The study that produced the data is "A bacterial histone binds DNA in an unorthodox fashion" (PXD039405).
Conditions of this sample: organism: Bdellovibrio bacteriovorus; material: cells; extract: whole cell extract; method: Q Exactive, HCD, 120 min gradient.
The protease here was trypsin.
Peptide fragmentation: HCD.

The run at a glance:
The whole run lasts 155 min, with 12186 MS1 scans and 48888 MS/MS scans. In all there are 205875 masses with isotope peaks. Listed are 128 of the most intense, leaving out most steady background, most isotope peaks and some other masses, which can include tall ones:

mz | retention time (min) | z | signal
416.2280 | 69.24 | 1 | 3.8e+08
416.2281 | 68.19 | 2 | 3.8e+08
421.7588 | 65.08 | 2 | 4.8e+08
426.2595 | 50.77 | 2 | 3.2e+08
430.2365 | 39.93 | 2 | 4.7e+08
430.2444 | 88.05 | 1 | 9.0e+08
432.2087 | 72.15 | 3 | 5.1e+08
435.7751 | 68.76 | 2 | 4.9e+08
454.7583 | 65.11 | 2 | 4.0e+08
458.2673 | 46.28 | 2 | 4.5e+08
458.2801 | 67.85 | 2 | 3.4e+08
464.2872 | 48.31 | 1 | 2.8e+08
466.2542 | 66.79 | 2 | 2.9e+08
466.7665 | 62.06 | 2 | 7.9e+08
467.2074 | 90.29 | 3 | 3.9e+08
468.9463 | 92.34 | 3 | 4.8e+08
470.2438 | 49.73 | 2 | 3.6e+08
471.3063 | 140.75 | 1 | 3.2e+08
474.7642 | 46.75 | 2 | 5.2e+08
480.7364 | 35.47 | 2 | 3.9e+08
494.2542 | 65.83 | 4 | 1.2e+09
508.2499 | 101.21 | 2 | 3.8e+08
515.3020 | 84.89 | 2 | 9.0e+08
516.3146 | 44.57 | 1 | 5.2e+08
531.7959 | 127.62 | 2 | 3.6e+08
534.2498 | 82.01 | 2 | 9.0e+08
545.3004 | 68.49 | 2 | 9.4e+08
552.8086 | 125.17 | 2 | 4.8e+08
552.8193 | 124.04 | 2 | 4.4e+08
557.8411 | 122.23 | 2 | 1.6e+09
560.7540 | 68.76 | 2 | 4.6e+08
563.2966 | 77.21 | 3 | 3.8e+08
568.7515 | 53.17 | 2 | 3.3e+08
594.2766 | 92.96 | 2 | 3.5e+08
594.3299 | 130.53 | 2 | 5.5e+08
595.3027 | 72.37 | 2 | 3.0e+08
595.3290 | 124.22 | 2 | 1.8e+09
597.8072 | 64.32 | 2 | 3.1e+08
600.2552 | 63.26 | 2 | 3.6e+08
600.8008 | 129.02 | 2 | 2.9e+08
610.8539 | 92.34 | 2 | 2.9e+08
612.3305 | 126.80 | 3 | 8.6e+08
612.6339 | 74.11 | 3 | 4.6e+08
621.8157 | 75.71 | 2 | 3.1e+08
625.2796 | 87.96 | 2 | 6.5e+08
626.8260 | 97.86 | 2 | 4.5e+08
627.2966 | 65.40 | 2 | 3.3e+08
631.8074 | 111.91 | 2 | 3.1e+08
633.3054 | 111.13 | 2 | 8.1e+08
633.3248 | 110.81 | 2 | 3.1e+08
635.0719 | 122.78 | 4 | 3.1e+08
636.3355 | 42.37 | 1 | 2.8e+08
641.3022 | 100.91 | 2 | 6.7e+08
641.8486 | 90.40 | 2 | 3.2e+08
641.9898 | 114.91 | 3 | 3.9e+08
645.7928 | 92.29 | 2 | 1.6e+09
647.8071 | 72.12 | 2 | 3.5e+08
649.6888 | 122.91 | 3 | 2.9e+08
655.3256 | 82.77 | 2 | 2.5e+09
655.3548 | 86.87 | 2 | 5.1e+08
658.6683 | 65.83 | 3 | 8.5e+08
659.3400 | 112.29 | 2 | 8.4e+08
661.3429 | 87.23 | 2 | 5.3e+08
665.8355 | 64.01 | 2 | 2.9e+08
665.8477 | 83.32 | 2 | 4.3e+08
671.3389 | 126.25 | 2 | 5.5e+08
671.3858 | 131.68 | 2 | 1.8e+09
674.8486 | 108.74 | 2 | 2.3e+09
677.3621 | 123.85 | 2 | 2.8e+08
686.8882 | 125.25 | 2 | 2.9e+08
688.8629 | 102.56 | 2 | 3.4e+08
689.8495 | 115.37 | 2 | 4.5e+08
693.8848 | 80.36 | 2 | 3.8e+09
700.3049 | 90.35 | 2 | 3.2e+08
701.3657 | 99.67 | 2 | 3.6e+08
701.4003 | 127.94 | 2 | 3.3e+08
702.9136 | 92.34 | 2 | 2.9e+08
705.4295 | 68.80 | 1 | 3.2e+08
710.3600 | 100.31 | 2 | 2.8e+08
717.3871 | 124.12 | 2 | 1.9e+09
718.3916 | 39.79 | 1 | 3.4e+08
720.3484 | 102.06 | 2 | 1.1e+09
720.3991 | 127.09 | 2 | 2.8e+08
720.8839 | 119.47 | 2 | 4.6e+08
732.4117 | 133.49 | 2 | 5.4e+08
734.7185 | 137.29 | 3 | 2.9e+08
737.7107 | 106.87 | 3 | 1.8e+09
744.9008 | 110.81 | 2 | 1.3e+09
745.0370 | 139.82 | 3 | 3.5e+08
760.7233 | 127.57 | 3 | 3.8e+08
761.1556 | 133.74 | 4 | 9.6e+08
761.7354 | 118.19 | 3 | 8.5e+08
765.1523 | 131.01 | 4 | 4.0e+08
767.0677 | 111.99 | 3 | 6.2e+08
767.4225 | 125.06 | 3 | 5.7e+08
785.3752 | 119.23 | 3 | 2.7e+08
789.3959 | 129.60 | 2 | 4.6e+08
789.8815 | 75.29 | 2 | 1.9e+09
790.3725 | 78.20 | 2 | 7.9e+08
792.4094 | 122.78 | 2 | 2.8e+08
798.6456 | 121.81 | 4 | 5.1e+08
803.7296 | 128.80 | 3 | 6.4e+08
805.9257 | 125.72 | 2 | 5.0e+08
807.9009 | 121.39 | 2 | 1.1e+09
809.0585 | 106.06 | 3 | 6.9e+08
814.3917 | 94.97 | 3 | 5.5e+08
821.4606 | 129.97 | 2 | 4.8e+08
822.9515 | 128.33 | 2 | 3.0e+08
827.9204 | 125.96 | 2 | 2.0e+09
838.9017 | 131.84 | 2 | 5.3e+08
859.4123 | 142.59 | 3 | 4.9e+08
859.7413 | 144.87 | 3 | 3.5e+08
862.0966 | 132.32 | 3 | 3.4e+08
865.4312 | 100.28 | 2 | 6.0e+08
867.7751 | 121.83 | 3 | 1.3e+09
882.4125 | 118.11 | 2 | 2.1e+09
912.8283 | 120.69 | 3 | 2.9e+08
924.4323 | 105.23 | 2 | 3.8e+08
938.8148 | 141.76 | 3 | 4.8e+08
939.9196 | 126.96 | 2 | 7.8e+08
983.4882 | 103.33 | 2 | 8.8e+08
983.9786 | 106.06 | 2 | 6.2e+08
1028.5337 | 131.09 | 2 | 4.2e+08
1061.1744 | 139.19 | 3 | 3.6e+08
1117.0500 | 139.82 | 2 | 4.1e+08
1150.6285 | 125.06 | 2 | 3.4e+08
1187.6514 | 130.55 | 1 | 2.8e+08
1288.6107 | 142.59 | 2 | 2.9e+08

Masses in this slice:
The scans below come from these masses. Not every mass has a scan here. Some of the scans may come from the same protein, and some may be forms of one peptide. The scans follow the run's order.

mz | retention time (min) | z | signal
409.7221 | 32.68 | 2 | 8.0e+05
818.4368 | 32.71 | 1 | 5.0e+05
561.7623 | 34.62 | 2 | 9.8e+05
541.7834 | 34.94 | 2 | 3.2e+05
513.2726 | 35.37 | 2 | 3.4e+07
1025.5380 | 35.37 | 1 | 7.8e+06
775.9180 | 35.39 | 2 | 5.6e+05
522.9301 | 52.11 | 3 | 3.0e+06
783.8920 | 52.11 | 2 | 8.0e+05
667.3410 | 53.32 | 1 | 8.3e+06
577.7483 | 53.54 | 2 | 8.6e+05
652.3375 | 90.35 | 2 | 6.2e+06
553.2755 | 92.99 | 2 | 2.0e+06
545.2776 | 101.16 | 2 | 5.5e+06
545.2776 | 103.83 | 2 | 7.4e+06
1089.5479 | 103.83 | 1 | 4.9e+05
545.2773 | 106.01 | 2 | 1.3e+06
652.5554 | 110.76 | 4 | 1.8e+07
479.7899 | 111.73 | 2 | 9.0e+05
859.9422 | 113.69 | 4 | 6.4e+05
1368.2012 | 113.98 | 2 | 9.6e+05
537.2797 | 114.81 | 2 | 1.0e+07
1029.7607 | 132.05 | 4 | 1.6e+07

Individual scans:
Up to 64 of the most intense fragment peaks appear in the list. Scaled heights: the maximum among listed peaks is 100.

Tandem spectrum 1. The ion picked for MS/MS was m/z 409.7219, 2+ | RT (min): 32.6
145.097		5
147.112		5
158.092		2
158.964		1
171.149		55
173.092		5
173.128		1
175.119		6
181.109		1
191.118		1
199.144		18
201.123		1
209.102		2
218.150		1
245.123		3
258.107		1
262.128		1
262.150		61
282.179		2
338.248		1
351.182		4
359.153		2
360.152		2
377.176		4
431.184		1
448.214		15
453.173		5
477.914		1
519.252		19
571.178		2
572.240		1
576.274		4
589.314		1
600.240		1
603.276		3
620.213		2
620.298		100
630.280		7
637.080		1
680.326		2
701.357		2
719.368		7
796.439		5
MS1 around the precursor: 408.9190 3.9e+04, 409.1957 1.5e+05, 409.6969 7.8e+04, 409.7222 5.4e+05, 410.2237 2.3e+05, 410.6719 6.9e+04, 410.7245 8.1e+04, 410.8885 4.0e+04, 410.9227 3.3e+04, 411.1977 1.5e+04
Assigned peaks:
internal TA-28: 145.097
y1-17: 158.092
a2: 171.149
internal TA: 173.092
internal VT-28: 173.128
y1: 175.119
b2: 199.144
internal VT: 201.123
y2-17: 245.123
internal AAD: 258.107
y2: 262.150
b3-18: 282.179
y7-18^2: 351.182
internal TAAD: 359.153
y3-17: 360.152
y3: 377.176
y4-17: 431.184
y4: 448.214
y5: 519.252
y6-17: 603.276
y6: 620.298
y7-18: 701.357
y7: 719.368
Top hit: VVTAADSR
Chance of being right: 99%
Source protein: FecR protein domain-containing protein (Bd2642, Q6MJX4)

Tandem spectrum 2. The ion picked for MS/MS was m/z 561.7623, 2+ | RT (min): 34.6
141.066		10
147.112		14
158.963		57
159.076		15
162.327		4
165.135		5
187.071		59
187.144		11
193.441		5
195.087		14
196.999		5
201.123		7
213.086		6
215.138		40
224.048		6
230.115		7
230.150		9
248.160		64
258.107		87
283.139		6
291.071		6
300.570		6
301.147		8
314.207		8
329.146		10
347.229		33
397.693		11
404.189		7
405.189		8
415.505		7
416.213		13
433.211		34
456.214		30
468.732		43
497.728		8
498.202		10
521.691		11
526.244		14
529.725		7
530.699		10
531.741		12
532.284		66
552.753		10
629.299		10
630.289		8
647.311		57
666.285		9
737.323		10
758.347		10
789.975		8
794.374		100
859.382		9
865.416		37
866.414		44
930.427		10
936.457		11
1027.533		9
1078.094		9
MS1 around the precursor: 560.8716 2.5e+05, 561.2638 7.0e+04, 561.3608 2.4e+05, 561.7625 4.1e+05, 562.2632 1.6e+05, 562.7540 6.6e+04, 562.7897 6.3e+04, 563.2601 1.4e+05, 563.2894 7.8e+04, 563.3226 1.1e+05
Assigned peaks:
y1: 147.112
a2: 159.076
b2: 187.071
a3: 230.115
b3: 258.107
b4: 329.146
y6^2: 397.693
y7^2: 433.211
y8^2: 468.732
y9^2: 526.244
y4: 532.284
parent-18^2: 552.753
y5-18: 629.299
y5-17: 630.289
y5: 647.311
y6: 794.374
y7: 865.416
y8: 936.457
Top hit: ADAAFDNRDK
Chance of being right: 99%
Source protein: UPF0482 protein YnfB (ynfB, Q8X7A0, Escherichia coli)

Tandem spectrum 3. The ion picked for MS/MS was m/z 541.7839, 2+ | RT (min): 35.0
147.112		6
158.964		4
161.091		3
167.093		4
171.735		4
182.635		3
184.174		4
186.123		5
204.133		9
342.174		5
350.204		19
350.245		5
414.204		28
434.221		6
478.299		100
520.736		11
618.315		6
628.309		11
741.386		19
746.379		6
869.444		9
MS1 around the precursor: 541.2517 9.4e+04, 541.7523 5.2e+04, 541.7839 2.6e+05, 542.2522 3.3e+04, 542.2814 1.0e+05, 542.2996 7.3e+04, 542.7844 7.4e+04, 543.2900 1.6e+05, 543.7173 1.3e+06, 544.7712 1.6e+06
Assigned peaks:
y1: 147.112
a3: 186.123
y2: 204.133
b4: 342.174
y4: 434.221
y5: 628.309
y6: 741.386
y7: 869.444
Top hit: GGVQIH[Carbamidomethyl]TEGK
Chance of being right: 75%
Source protein: FecR protein domain-containing protein (Bd2642, Q6MJX4), if the peptide is right

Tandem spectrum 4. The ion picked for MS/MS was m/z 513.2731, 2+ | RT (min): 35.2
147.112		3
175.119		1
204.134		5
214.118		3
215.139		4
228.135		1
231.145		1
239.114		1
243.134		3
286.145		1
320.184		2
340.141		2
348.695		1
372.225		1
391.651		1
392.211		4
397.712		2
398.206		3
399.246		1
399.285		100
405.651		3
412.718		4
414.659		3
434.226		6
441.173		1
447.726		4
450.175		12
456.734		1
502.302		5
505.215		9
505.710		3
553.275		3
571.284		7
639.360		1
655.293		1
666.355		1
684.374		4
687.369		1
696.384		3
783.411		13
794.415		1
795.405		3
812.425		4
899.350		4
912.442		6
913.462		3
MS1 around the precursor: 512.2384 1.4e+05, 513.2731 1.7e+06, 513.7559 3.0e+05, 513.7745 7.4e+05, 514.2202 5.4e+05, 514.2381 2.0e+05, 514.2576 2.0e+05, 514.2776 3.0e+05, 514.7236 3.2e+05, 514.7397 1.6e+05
Assigned peaks:
y1: 147.112
y2: 204.134
b3: 214.118
y5^2: 286.145
y7-18^2: 397.712
y7-17^2: 398.206
y4: 434.226
y5-18: 553.275
y5: 571.284
y6-18: 666.355
y6: 684.374
y7-18: 794.415
y7-17: 795.405
y7: 812.425
Top hit: GGVQIHTEGK
Chance of being right: 99%
Source protein: FecR protein domain-containing protein (Bd2642, Q6MJX4)

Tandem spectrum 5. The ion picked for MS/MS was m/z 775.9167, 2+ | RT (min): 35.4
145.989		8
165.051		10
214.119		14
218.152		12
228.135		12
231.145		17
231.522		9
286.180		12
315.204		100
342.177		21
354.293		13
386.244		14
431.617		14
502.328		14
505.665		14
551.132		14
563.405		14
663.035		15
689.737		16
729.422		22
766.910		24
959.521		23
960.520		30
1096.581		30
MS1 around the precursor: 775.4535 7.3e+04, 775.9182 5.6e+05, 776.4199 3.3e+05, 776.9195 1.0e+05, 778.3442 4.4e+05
Relative to scan 4, the neutral mass is about 525.29 Da heavier. Recurring here: scan 4's b3. Shifted by that mass: scan 4's y2 to 729.422 (y7 here), y4 to 959.521 (y9 here), y5 to 1096.581 (y10 here).
Assigned peaks:
b3: 214.119
y2: 218.152
internal VQ: 228.135
y3: 315.204
b4: 342.177
y4: 386.244
y7: 729.422
parent-18^2: 766.910
y9: 959.521
y10: 1096.581
Top hit: GGVQIHTEGK[Carbamidomethyl]TAPAK
Chance of being right: 70%
Source protein: FecR protein domain-containing protein (Bd2642, Q6MJX4), if the peptide is right

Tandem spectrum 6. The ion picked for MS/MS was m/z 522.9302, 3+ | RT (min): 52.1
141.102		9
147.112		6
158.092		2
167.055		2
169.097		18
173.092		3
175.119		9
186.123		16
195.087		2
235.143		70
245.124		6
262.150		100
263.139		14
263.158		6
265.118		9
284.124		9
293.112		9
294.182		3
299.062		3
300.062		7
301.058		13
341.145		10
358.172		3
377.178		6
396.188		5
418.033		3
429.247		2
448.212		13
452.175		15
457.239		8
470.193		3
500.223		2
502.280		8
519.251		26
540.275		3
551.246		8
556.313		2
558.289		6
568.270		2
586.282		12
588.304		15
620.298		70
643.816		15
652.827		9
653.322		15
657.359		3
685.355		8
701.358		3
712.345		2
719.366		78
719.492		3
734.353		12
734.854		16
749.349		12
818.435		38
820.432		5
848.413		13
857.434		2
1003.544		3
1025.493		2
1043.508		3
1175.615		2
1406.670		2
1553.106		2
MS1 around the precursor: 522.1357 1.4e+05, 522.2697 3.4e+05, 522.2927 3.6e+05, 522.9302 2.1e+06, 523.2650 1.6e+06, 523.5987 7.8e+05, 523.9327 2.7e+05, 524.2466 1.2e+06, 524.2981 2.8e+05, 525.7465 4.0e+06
Against scan 1, this peptide measures about 748.34 Da heavier. The peaks in common include that scan's y1, y2, y3, y4, y5, y6 and y7.
Assigned peaks:
y1-17: 158.092
internal TA: 173.092
y1: 175.119
a2: 235.143
y2: 262.150
b2: 263.139
internal YE-28: 265.118
internal YE: 293.112
internal GDK[Carbamidomethyl]: 358.172
y3: 377.178
y4: 448.212
internal GDK[Carbamidomethyl]V: 457.239
y9^2: 502.280
y5: 519.251
y11^2: 588.304
y6: 620.298
y12-18^2: 643.816
y12^2: 652.827
b12^2: 653.322
y7-18: 701.358
y7: 719.366
y13^2: 734.353
y13^2+i: 734.854
b6: 749.349
y8: 818.435
b7: 848.413
y9: 1003.544
Top hit: VYEGDK[Carbamidomethyl]VVTAADSR
Chance of being right: 90%
Source protein: FecR protein domain-containing protein (Bd2642, Q6MJX4)

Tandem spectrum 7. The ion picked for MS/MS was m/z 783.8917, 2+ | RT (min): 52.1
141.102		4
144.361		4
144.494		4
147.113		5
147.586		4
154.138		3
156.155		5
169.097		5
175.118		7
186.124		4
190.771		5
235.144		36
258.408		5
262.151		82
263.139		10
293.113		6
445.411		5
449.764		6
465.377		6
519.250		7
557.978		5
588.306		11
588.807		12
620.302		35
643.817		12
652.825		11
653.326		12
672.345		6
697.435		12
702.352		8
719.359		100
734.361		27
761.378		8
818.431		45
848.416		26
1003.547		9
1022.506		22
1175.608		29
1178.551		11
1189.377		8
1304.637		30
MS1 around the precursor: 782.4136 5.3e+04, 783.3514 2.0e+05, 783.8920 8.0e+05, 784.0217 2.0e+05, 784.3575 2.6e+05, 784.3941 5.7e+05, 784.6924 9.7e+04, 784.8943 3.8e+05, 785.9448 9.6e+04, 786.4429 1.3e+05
The same neutral mass as scan 6, at another charge and at about the same time. Shared peaks include scan 6's y5, y6, y7, y8, y9, y11^2, y12^2 and y13^2.
Assigned peaks:
y1: 175.118
a2: 235.144
y2: 262.151
b2: 263.139
internal YE: 293.113
y5: 519.250
y11^2: 588.306
y11^2+i: 588.807
y6: 620.302
y12-18^2: 643.817
y12^2: 652.825
b12^2: 653.326
y7-17: 702.352
y7: 719.359
y13^2: 734.361
y8: 818.431
b7: 848.416
y9: 1003.547
y11: 1175.608
y12: 1304.637
Top hit: VYEGDK[Carbamidomethyl]VVTAADSR
Chance of being right: 75%
Source protein: FecR protein domain-containing protein (Bd2642, Q6MJX4), if the peptide is right

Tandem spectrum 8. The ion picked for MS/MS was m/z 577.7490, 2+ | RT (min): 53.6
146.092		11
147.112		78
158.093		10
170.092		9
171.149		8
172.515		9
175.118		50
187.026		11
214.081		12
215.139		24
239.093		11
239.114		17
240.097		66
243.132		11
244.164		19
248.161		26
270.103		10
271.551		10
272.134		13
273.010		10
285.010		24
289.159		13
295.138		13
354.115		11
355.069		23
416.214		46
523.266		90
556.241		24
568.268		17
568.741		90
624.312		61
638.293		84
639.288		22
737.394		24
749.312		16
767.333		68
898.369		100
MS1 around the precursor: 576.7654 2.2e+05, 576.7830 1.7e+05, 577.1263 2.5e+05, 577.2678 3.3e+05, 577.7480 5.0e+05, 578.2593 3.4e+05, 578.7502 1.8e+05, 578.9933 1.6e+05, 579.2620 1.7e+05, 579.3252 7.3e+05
Assigned peaks:
y1-17: 158.093
y1: 175.118
b2-18: 239.114
b2-17: 240.097
y2-17: 272.134
y2: 289.159
y4: 523.266
parent-18^2: 568.741
y5: 638.293
y6-18: 749.312
y6: 767.333
y7: 898.369
Top hit: QQMEDSFNR
Chance of being right: 99%
Source protein: Glycosyltransferase 2-like domain-containing protein (Bd1122, Q6MNV8)

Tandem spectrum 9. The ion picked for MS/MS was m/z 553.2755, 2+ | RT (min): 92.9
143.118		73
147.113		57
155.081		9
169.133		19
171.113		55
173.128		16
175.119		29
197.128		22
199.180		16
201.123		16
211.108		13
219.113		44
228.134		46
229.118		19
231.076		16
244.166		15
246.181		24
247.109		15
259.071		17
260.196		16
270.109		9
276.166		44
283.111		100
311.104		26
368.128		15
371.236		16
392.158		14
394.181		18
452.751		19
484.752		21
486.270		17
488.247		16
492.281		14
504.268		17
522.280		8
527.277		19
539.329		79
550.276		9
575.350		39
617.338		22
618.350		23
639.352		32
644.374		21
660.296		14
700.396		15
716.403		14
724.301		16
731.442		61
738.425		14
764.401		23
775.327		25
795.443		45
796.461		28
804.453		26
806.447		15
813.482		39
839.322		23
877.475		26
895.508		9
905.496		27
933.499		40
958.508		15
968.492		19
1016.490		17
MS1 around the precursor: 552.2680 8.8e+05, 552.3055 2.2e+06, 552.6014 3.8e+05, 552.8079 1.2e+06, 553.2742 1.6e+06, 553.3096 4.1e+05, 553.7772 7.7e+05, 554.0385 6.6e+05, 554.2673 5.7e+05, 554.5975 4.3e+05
Assigned peaks:
y1: 147.113
y2: 246.181
b2-64: 247.109
a2: 283.111
b2: 311.104
b3: 368.128
internal VFM[Oxidation]: 394.181
y4: 492.281
y5: 639.352
y7-64: 731.442
y6: 738.425
y7: 795.443
y8: 958.508
Top hit: M[Oxidation]YGVFM[Oxidation]VVK
Chance of being right: 99%
Source protein: FecR protein domain-containing protein (Bd2642, Q6MJX4)

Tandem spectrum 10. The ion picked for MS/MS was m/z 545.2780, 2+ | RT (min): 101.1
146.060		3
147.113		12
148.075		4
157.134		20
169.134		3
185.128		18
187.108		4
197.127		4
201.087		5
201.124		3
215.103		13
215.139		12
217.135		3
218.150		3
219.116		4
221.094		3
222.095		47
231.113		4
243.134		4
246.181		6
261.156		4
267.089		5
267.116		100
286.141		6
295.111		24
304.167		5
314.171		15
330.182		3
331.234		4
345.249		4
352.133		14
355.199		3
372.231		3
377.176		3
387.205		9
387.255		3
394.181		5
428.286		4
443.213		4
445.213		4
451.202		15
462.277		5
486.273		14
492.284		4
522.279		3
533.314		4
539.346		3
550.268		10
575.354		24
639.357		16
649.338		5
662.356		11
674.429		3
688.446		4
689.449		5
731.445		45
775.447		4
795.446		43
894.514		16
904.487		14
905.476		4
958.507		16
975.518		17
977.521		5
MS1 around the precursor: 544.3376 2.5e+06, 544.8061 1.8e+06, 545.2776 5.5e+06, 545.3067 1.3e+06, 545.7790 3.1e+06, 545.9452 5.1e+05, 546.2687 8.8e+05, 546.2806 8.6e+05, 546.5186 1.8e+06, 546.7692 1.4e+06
Relative to scan 9, the neutral mass is about 15.99 Da lighter. Shared peaks include that scan's y1, y2, y4, y5, y7 and y8. Shifted by that mass: that scan's b2 to 295.111, b3 to 352.133.
Assigned peaks:
y1: 147.113
y2: 246.181
a2: 267.116
b2: 295.111
internal GVF: 304.167
y3: 345.249
b3: 352.133
internal VFM[Oxidation]: 394.181
y4-64: 428.286
b4: 451.202
y4: 492.284
y5-64: 575.354
y5: 639.357
y7-64: 731.445
y7: 795.446
y8-64: 894.514
y8: 958.507
Top hit: MYGVFM[Oxidation]VVK
Chance of being right: 99%
Source protein: FecR protein domain-containing protein (Bd2642, Q6MJX4)

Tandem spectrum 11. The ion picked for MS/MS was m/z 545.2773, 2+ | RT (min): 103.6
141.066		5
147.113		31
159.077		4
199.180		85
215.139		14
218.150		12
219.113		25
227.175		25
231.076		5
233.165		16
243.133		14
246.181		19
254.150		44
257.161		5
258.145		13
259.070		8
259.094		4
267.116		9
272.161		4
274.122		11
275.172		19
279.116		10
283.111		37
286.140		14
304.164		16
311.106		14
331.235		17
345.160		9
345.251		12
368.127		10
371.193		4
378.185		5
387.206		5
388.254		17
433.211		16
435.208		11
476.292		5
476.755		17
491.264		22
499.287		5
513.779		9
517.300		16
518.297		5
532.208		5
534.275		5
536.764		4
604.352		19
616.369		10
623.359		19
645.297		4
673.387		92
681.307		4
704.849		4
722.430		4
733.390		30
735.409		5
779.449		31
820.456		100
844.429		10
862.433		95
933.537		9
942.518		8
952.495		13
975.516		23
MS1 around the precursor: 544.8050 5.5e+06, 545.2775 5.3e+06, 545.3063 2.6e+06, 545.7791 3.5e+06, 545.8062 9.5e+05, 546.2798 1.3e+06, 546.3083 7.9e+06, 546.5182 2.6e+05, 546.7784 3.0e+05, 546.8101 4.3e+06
The same precursor as scan 10, but 2 min later. A modification may sit on another residue here, which would move the fragments between the two sites. Shared peaks include that scan's y1, y2 and y3.
Assigned peaks:
y1: 147.113
y2: 246.181
a2: 283.111
b2: 311.106
y3: 345.251
b3: 368.127
y4: 476.292
parent-17^2: 536.764
y5: 623.359
b6-64: 681.307
y6: 722.430
y7: 779.449
y8: 942.518
Top hit: M[Oxidation]YGVFMVVK
Chance of being right: 99%
Source protein: FecR protein domain-containing protein (Bd2642, Q6MJX4)
Likely interfering peptide: LLEELC[Carbamidomethyl]LAK [z=2] - y2 218.150, b2 227.175, y3 331.235, y4 491.264, y5 604.352, y6 733.390, y7 862.433, y8 975.516

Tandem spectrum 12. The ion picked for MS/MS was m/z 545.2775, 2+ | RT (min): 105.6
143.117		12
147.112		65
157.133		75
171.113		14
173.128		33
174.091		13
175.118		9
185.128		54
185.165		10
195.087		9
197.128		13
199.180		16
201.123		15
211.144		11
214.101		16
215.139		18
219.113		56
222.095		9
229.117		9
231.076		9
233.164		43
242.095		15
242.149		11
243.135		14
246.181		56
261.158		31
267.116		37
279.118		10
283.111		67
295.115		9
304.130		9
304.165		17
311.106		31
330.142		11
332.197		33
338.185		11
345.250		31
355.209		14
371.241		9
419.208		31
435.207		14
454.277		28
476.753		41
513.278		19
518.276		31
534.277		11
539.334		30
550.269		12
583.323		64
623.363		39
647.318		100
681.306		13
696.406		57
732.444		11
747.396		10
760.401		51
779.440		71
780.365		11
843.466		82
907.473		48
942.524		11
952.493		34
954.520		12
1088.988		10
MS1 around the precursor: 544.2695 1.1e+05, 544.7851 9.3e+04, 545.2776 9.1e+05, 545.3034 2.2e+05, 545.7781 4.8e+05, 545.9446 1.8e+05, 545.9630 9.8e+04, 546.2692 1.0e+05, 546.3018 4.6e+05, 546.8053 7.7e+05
The same precursor as scan 11, but 2 min later. The peaks in common include scan 11's b2, y1, y2, y3, y5, y7 and y8.
Assigned peaks:
y1: 147.112
y2: 246.181
a2: 283.111
b3-64: 304.130
internal GVF: 304.165
b2: 311.106
y3: 345.250
internal GVFM: 435.207
parent-64^2: 513.278
b5-64: 550.269
y5: 623.363
b6-64: 681.306
y7: 779.440
y8: 942.524
Top hit: M[Oxidation]YGVFMVVK
Chance of being right: 99%
Source protein: FecR protein domain-containing protein (Bd2642, Q6MJX4)

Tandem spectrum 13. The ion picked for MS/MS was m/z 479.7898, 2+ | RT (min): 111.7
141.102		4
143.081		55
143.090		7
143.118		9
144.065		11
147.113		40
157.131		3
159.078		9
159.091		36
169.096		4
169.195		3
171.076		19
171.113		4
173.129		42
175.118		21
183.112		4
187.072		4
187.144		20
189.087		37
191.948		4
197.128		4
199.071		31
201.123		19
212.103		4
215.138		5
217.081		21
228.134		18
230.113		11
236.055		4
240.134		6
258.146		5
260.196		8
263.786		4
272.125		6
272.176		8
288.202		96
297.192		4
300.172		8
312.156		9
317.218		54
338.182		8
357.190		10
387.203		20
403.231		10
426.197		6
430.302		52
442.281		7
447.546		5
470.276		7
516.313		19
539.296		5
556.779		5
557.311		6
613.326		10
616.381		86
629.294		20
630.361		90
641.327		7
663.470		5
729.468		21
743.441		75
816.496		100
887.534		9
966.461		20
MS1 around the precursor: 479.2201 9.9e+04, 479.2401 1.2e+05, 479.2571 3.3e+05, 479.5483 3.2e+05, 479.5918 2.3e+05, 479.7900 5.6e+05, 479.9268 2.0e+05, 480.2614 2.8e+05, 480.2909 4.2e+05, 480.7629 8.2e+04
Assigned peaks:
b2: 143.081
y1: 147.113
immonium W: 159.091
b3-18: 212.103
b3: 230.113
y2: 260.196
y3: 317.218
internal WLG: 357.190
internal SLW: 387.203
y4: 430.302
internal LWLG: 470.276
y5: 616.381
y6: 729.468
y7: 816.496
y8: 887.534
Top hit: AASLWLGLK
Chance of being right: 99%
Source protein: Glycosyltransferase 2-like domain-containing protein (Bd1122, Q6MNV8)

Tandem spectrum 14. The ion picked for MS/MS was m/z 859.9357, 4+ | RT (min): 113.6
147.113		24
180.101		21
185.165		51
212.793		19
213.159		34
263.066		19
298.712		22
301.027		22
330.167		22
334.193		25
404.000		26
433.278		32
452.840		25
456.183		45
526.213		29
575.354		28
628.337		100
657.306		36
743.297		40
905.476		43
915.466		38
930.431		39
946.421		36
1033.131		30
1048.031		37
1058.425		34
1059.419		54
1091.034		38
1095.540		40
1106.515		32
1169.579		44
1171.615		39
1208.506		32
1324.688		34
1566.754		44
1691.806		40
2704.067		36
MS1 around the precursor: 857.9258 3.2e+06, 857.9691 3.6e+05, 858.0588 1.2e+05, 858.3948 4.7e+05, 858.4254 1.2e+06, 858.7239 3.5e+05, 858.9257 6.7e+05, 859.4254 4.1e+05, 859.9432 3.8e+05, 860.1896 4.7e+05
Assigned peaks:
y1: 147.113
a2: 185.165
b2: 213.159
y4: 433.278
y6: 575.354
internal PDTTIE: 657.306
b8: 915.466
b19-18^2: 1048.031
y20^2: 1091.034
y10: 1095.540
b21^2: 1171.615
y14: 1566.754
Top hit: IVMSDRNVLN[Deamidated]LSPDTTIEITQYQNDAATGKK
Chance of being right: 45%
Also possible: IVMSDRNVLNLSPDTTIEITQYQNDAATGKK via the M+1 peak (35%)
Source protein: FecR protein domain-containing protein (Bd2642, Q6MJX4)

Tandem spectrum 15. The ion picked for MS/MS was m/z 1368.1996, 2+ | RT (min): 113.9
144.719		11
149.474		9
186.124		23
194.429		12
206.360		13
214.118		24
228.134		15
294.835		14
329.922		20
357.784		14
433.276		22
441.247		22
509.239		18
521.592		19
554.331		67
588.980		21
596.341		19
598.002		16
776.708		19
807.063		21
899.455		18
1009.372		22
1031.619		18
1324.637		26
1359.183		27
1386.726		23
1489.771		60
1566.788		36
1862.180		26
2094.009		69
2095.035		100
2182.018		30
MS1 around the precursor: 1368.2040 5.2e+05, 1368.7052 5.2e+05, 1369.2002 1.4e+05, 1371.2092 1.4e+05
Assigned peaks:
a2: 186.124
b2: 214.118
y4: 433.276
b4: 441.247
b5: 554.331
y12: 1324.637
parent-17^2: 1359.183
y14: 1566.788
y19: 2094.009
Top hit: NVLNLSPDTTIEITQYQNDAATGKK via the M+1 peak
Chance of being right: 90%
Source protein: FecR protein domain-containing protein (Bd2642, Q6MJX4)

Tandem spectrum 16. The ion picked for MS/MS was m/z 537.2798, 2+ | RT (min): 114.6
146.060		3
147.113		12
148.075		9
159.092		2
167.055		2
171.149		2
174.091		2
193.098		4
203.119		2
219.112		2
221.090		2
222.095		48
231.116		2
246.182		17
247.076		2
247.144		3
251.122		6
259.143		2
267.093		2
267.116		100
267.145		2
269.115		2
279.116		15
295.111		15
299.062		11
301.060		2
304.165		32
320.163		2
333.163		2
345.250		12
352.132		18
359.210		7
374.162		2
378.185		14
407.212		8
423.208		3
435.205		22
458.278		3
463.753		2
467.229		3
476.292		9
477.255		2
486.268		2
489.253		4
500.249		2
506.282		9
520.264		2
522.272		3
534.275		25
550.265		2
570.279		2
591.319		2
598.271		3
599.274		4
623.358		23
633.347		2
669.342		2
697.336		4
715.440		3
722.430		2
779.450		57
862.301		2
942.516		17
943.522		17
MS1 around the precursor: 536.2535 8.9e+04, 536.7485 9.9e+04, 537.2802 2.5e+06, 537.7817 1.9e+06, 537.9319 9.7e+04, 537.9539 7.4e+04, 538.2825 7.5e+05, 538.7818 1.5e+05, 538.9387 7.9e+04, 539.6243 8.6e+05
Compared with scan 11, this peptide measures about 15.99 Da lighter. The peaks in common include scan 11's y1, y2, y3, y4, y5, y6, y7 and y8. Moved by the same mass: scan 11's b2 to 295.111, b3 to 352.132.
Assigned peaks:
y1: 147.113
internal YG-28: 193.098
internal YG: 221.090
internal MV: 231.116
y2: 246.182
internal VF: 247.144
internal FM-28: 251.122
a2: 267.116
internal FM: 279.116
b2: 295.111
internal GVF: 304.165
internal YGV: 320.163
y3: 345.250
b3: 352.132
internal VFM: 378.185
internal GVFM: 435.205
y4-18: 458.278
internal YGVF: 467.229
y4: 476.292
internal VFMV: 477.255
a5: 570.279
b5: 598.271
y5: 623.358
y6: 722.430
y7: 779.450
y8: 942.516
y8+i: 943.522
Top hit: MYGVFMVVK
Chance of being right: 99%
Source protein: FecR protein domain-containing protein (Bd2642, Q6MJX4)

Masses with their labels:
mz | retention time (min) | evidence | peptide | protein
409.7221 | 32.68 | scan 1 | VVTAADSR | FecR protein domain-containing protein (Q6MJX4)
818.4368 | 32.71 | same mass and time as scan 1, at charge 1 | VVTAADSR | FecR protein domain-containing protein (Q6MJX4)
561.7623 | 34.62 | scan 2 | ADAAFDNRDK | ynfB
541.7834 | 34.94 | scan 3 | GGVQIH[Carbamidomethyl]TEGK (uncertain) | FecR protein domain-containing protein (Q6MJX4), if the peptide is right
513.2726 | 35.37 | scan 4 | GGVQIHTEGK | FecR protein domain-containing protein (Q6MJX4)
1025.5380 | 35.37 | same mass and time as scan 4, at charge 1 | GGVQIHTEGK | FecR protein domain-containing protein (Q6MJX4)
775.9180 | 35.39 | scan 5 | GGVQIHTEGK[Carbamidomethyl]TAPAK (uncertain) | FecR protein domain-containing protein (Q6MJX4), if the peptide is right
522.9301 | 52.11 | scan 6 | VYEGDK[Carbamidomethyl]VVTAADSR | FecR protein domain-containing protein (Q6MJX4)
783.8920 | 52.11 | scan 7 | VYEGDK[Carbamidomethyl]VVTAADSR (uncertain) | FecR protein domain-containing protein (Q6MJX4), if the peptide is right
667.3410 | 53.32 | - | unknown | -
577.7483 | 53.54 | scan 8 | QQMEDSFNR | Glycosyltransferase 2-like domain-containing protein (Q6MNV8)
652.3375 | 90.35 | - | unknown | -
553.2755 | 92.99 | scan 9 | M[Oxidation]YGVFM[Oxidation]VVK | FecR protein domain-containing protein (Q6MJX4)
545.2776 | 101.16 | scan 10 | MYGVFM[Oxidation]VVK | FecR protein domain-containing protein (Q6MJX4)
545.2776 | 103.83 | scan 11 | M[Oxidation]YGVFMVVK | FecR protein domain-containing protein (Q6MJX4)
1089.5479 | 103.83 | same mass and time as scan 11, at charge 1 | M[Oxidation]YGVFMVVK | FecR protein domain-containing protein (Q6MJX4)
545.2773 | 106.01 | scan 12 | M[Oxidation]YGVFMVVK | FecR protein domain-containing protein (Q6MJX4)
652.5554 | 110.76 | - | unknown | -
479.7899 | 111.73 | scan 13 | AASLWLGLK | Glycosyltransferase 2-like domain-containing protein (Q6MNV8)
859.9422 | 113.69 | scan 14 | IVMSDRNVLN[Deamidated]LSPDTTIEITQYQNDAATGKK (uncertain) | FecR protein domain-containing protein (Q6MJX4)
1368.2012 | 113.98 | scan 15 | NVLNLSPDTTIEITQYQNDAATGKK via the M+1 peak | FecR protein domain-containing protein (Q6MJX4)
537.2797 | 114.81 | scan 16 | MYGVFMVVK | FecR protein domain-containing protein (Q6MJX4)
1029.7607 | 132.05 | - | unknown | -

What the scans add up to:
- Scans 1, 4, 6, 9, 10, 11, 12, 14, 15 and 16: 6 peptides of FecR protein domain-containing protein (Bd2642, Q6MJX4). These scans cover residues 22-40, 50-63 and 66-96 of its 305 residues. Scans 3, 5 and 7 may belong here too.
- Scans 8 and 13: 2 peptides of Glycosyltransferase 2-like domain-containing protein (Bd1122, Q6MNV8). These scans cover residues 77-85 and 142-150 of its 239 residues.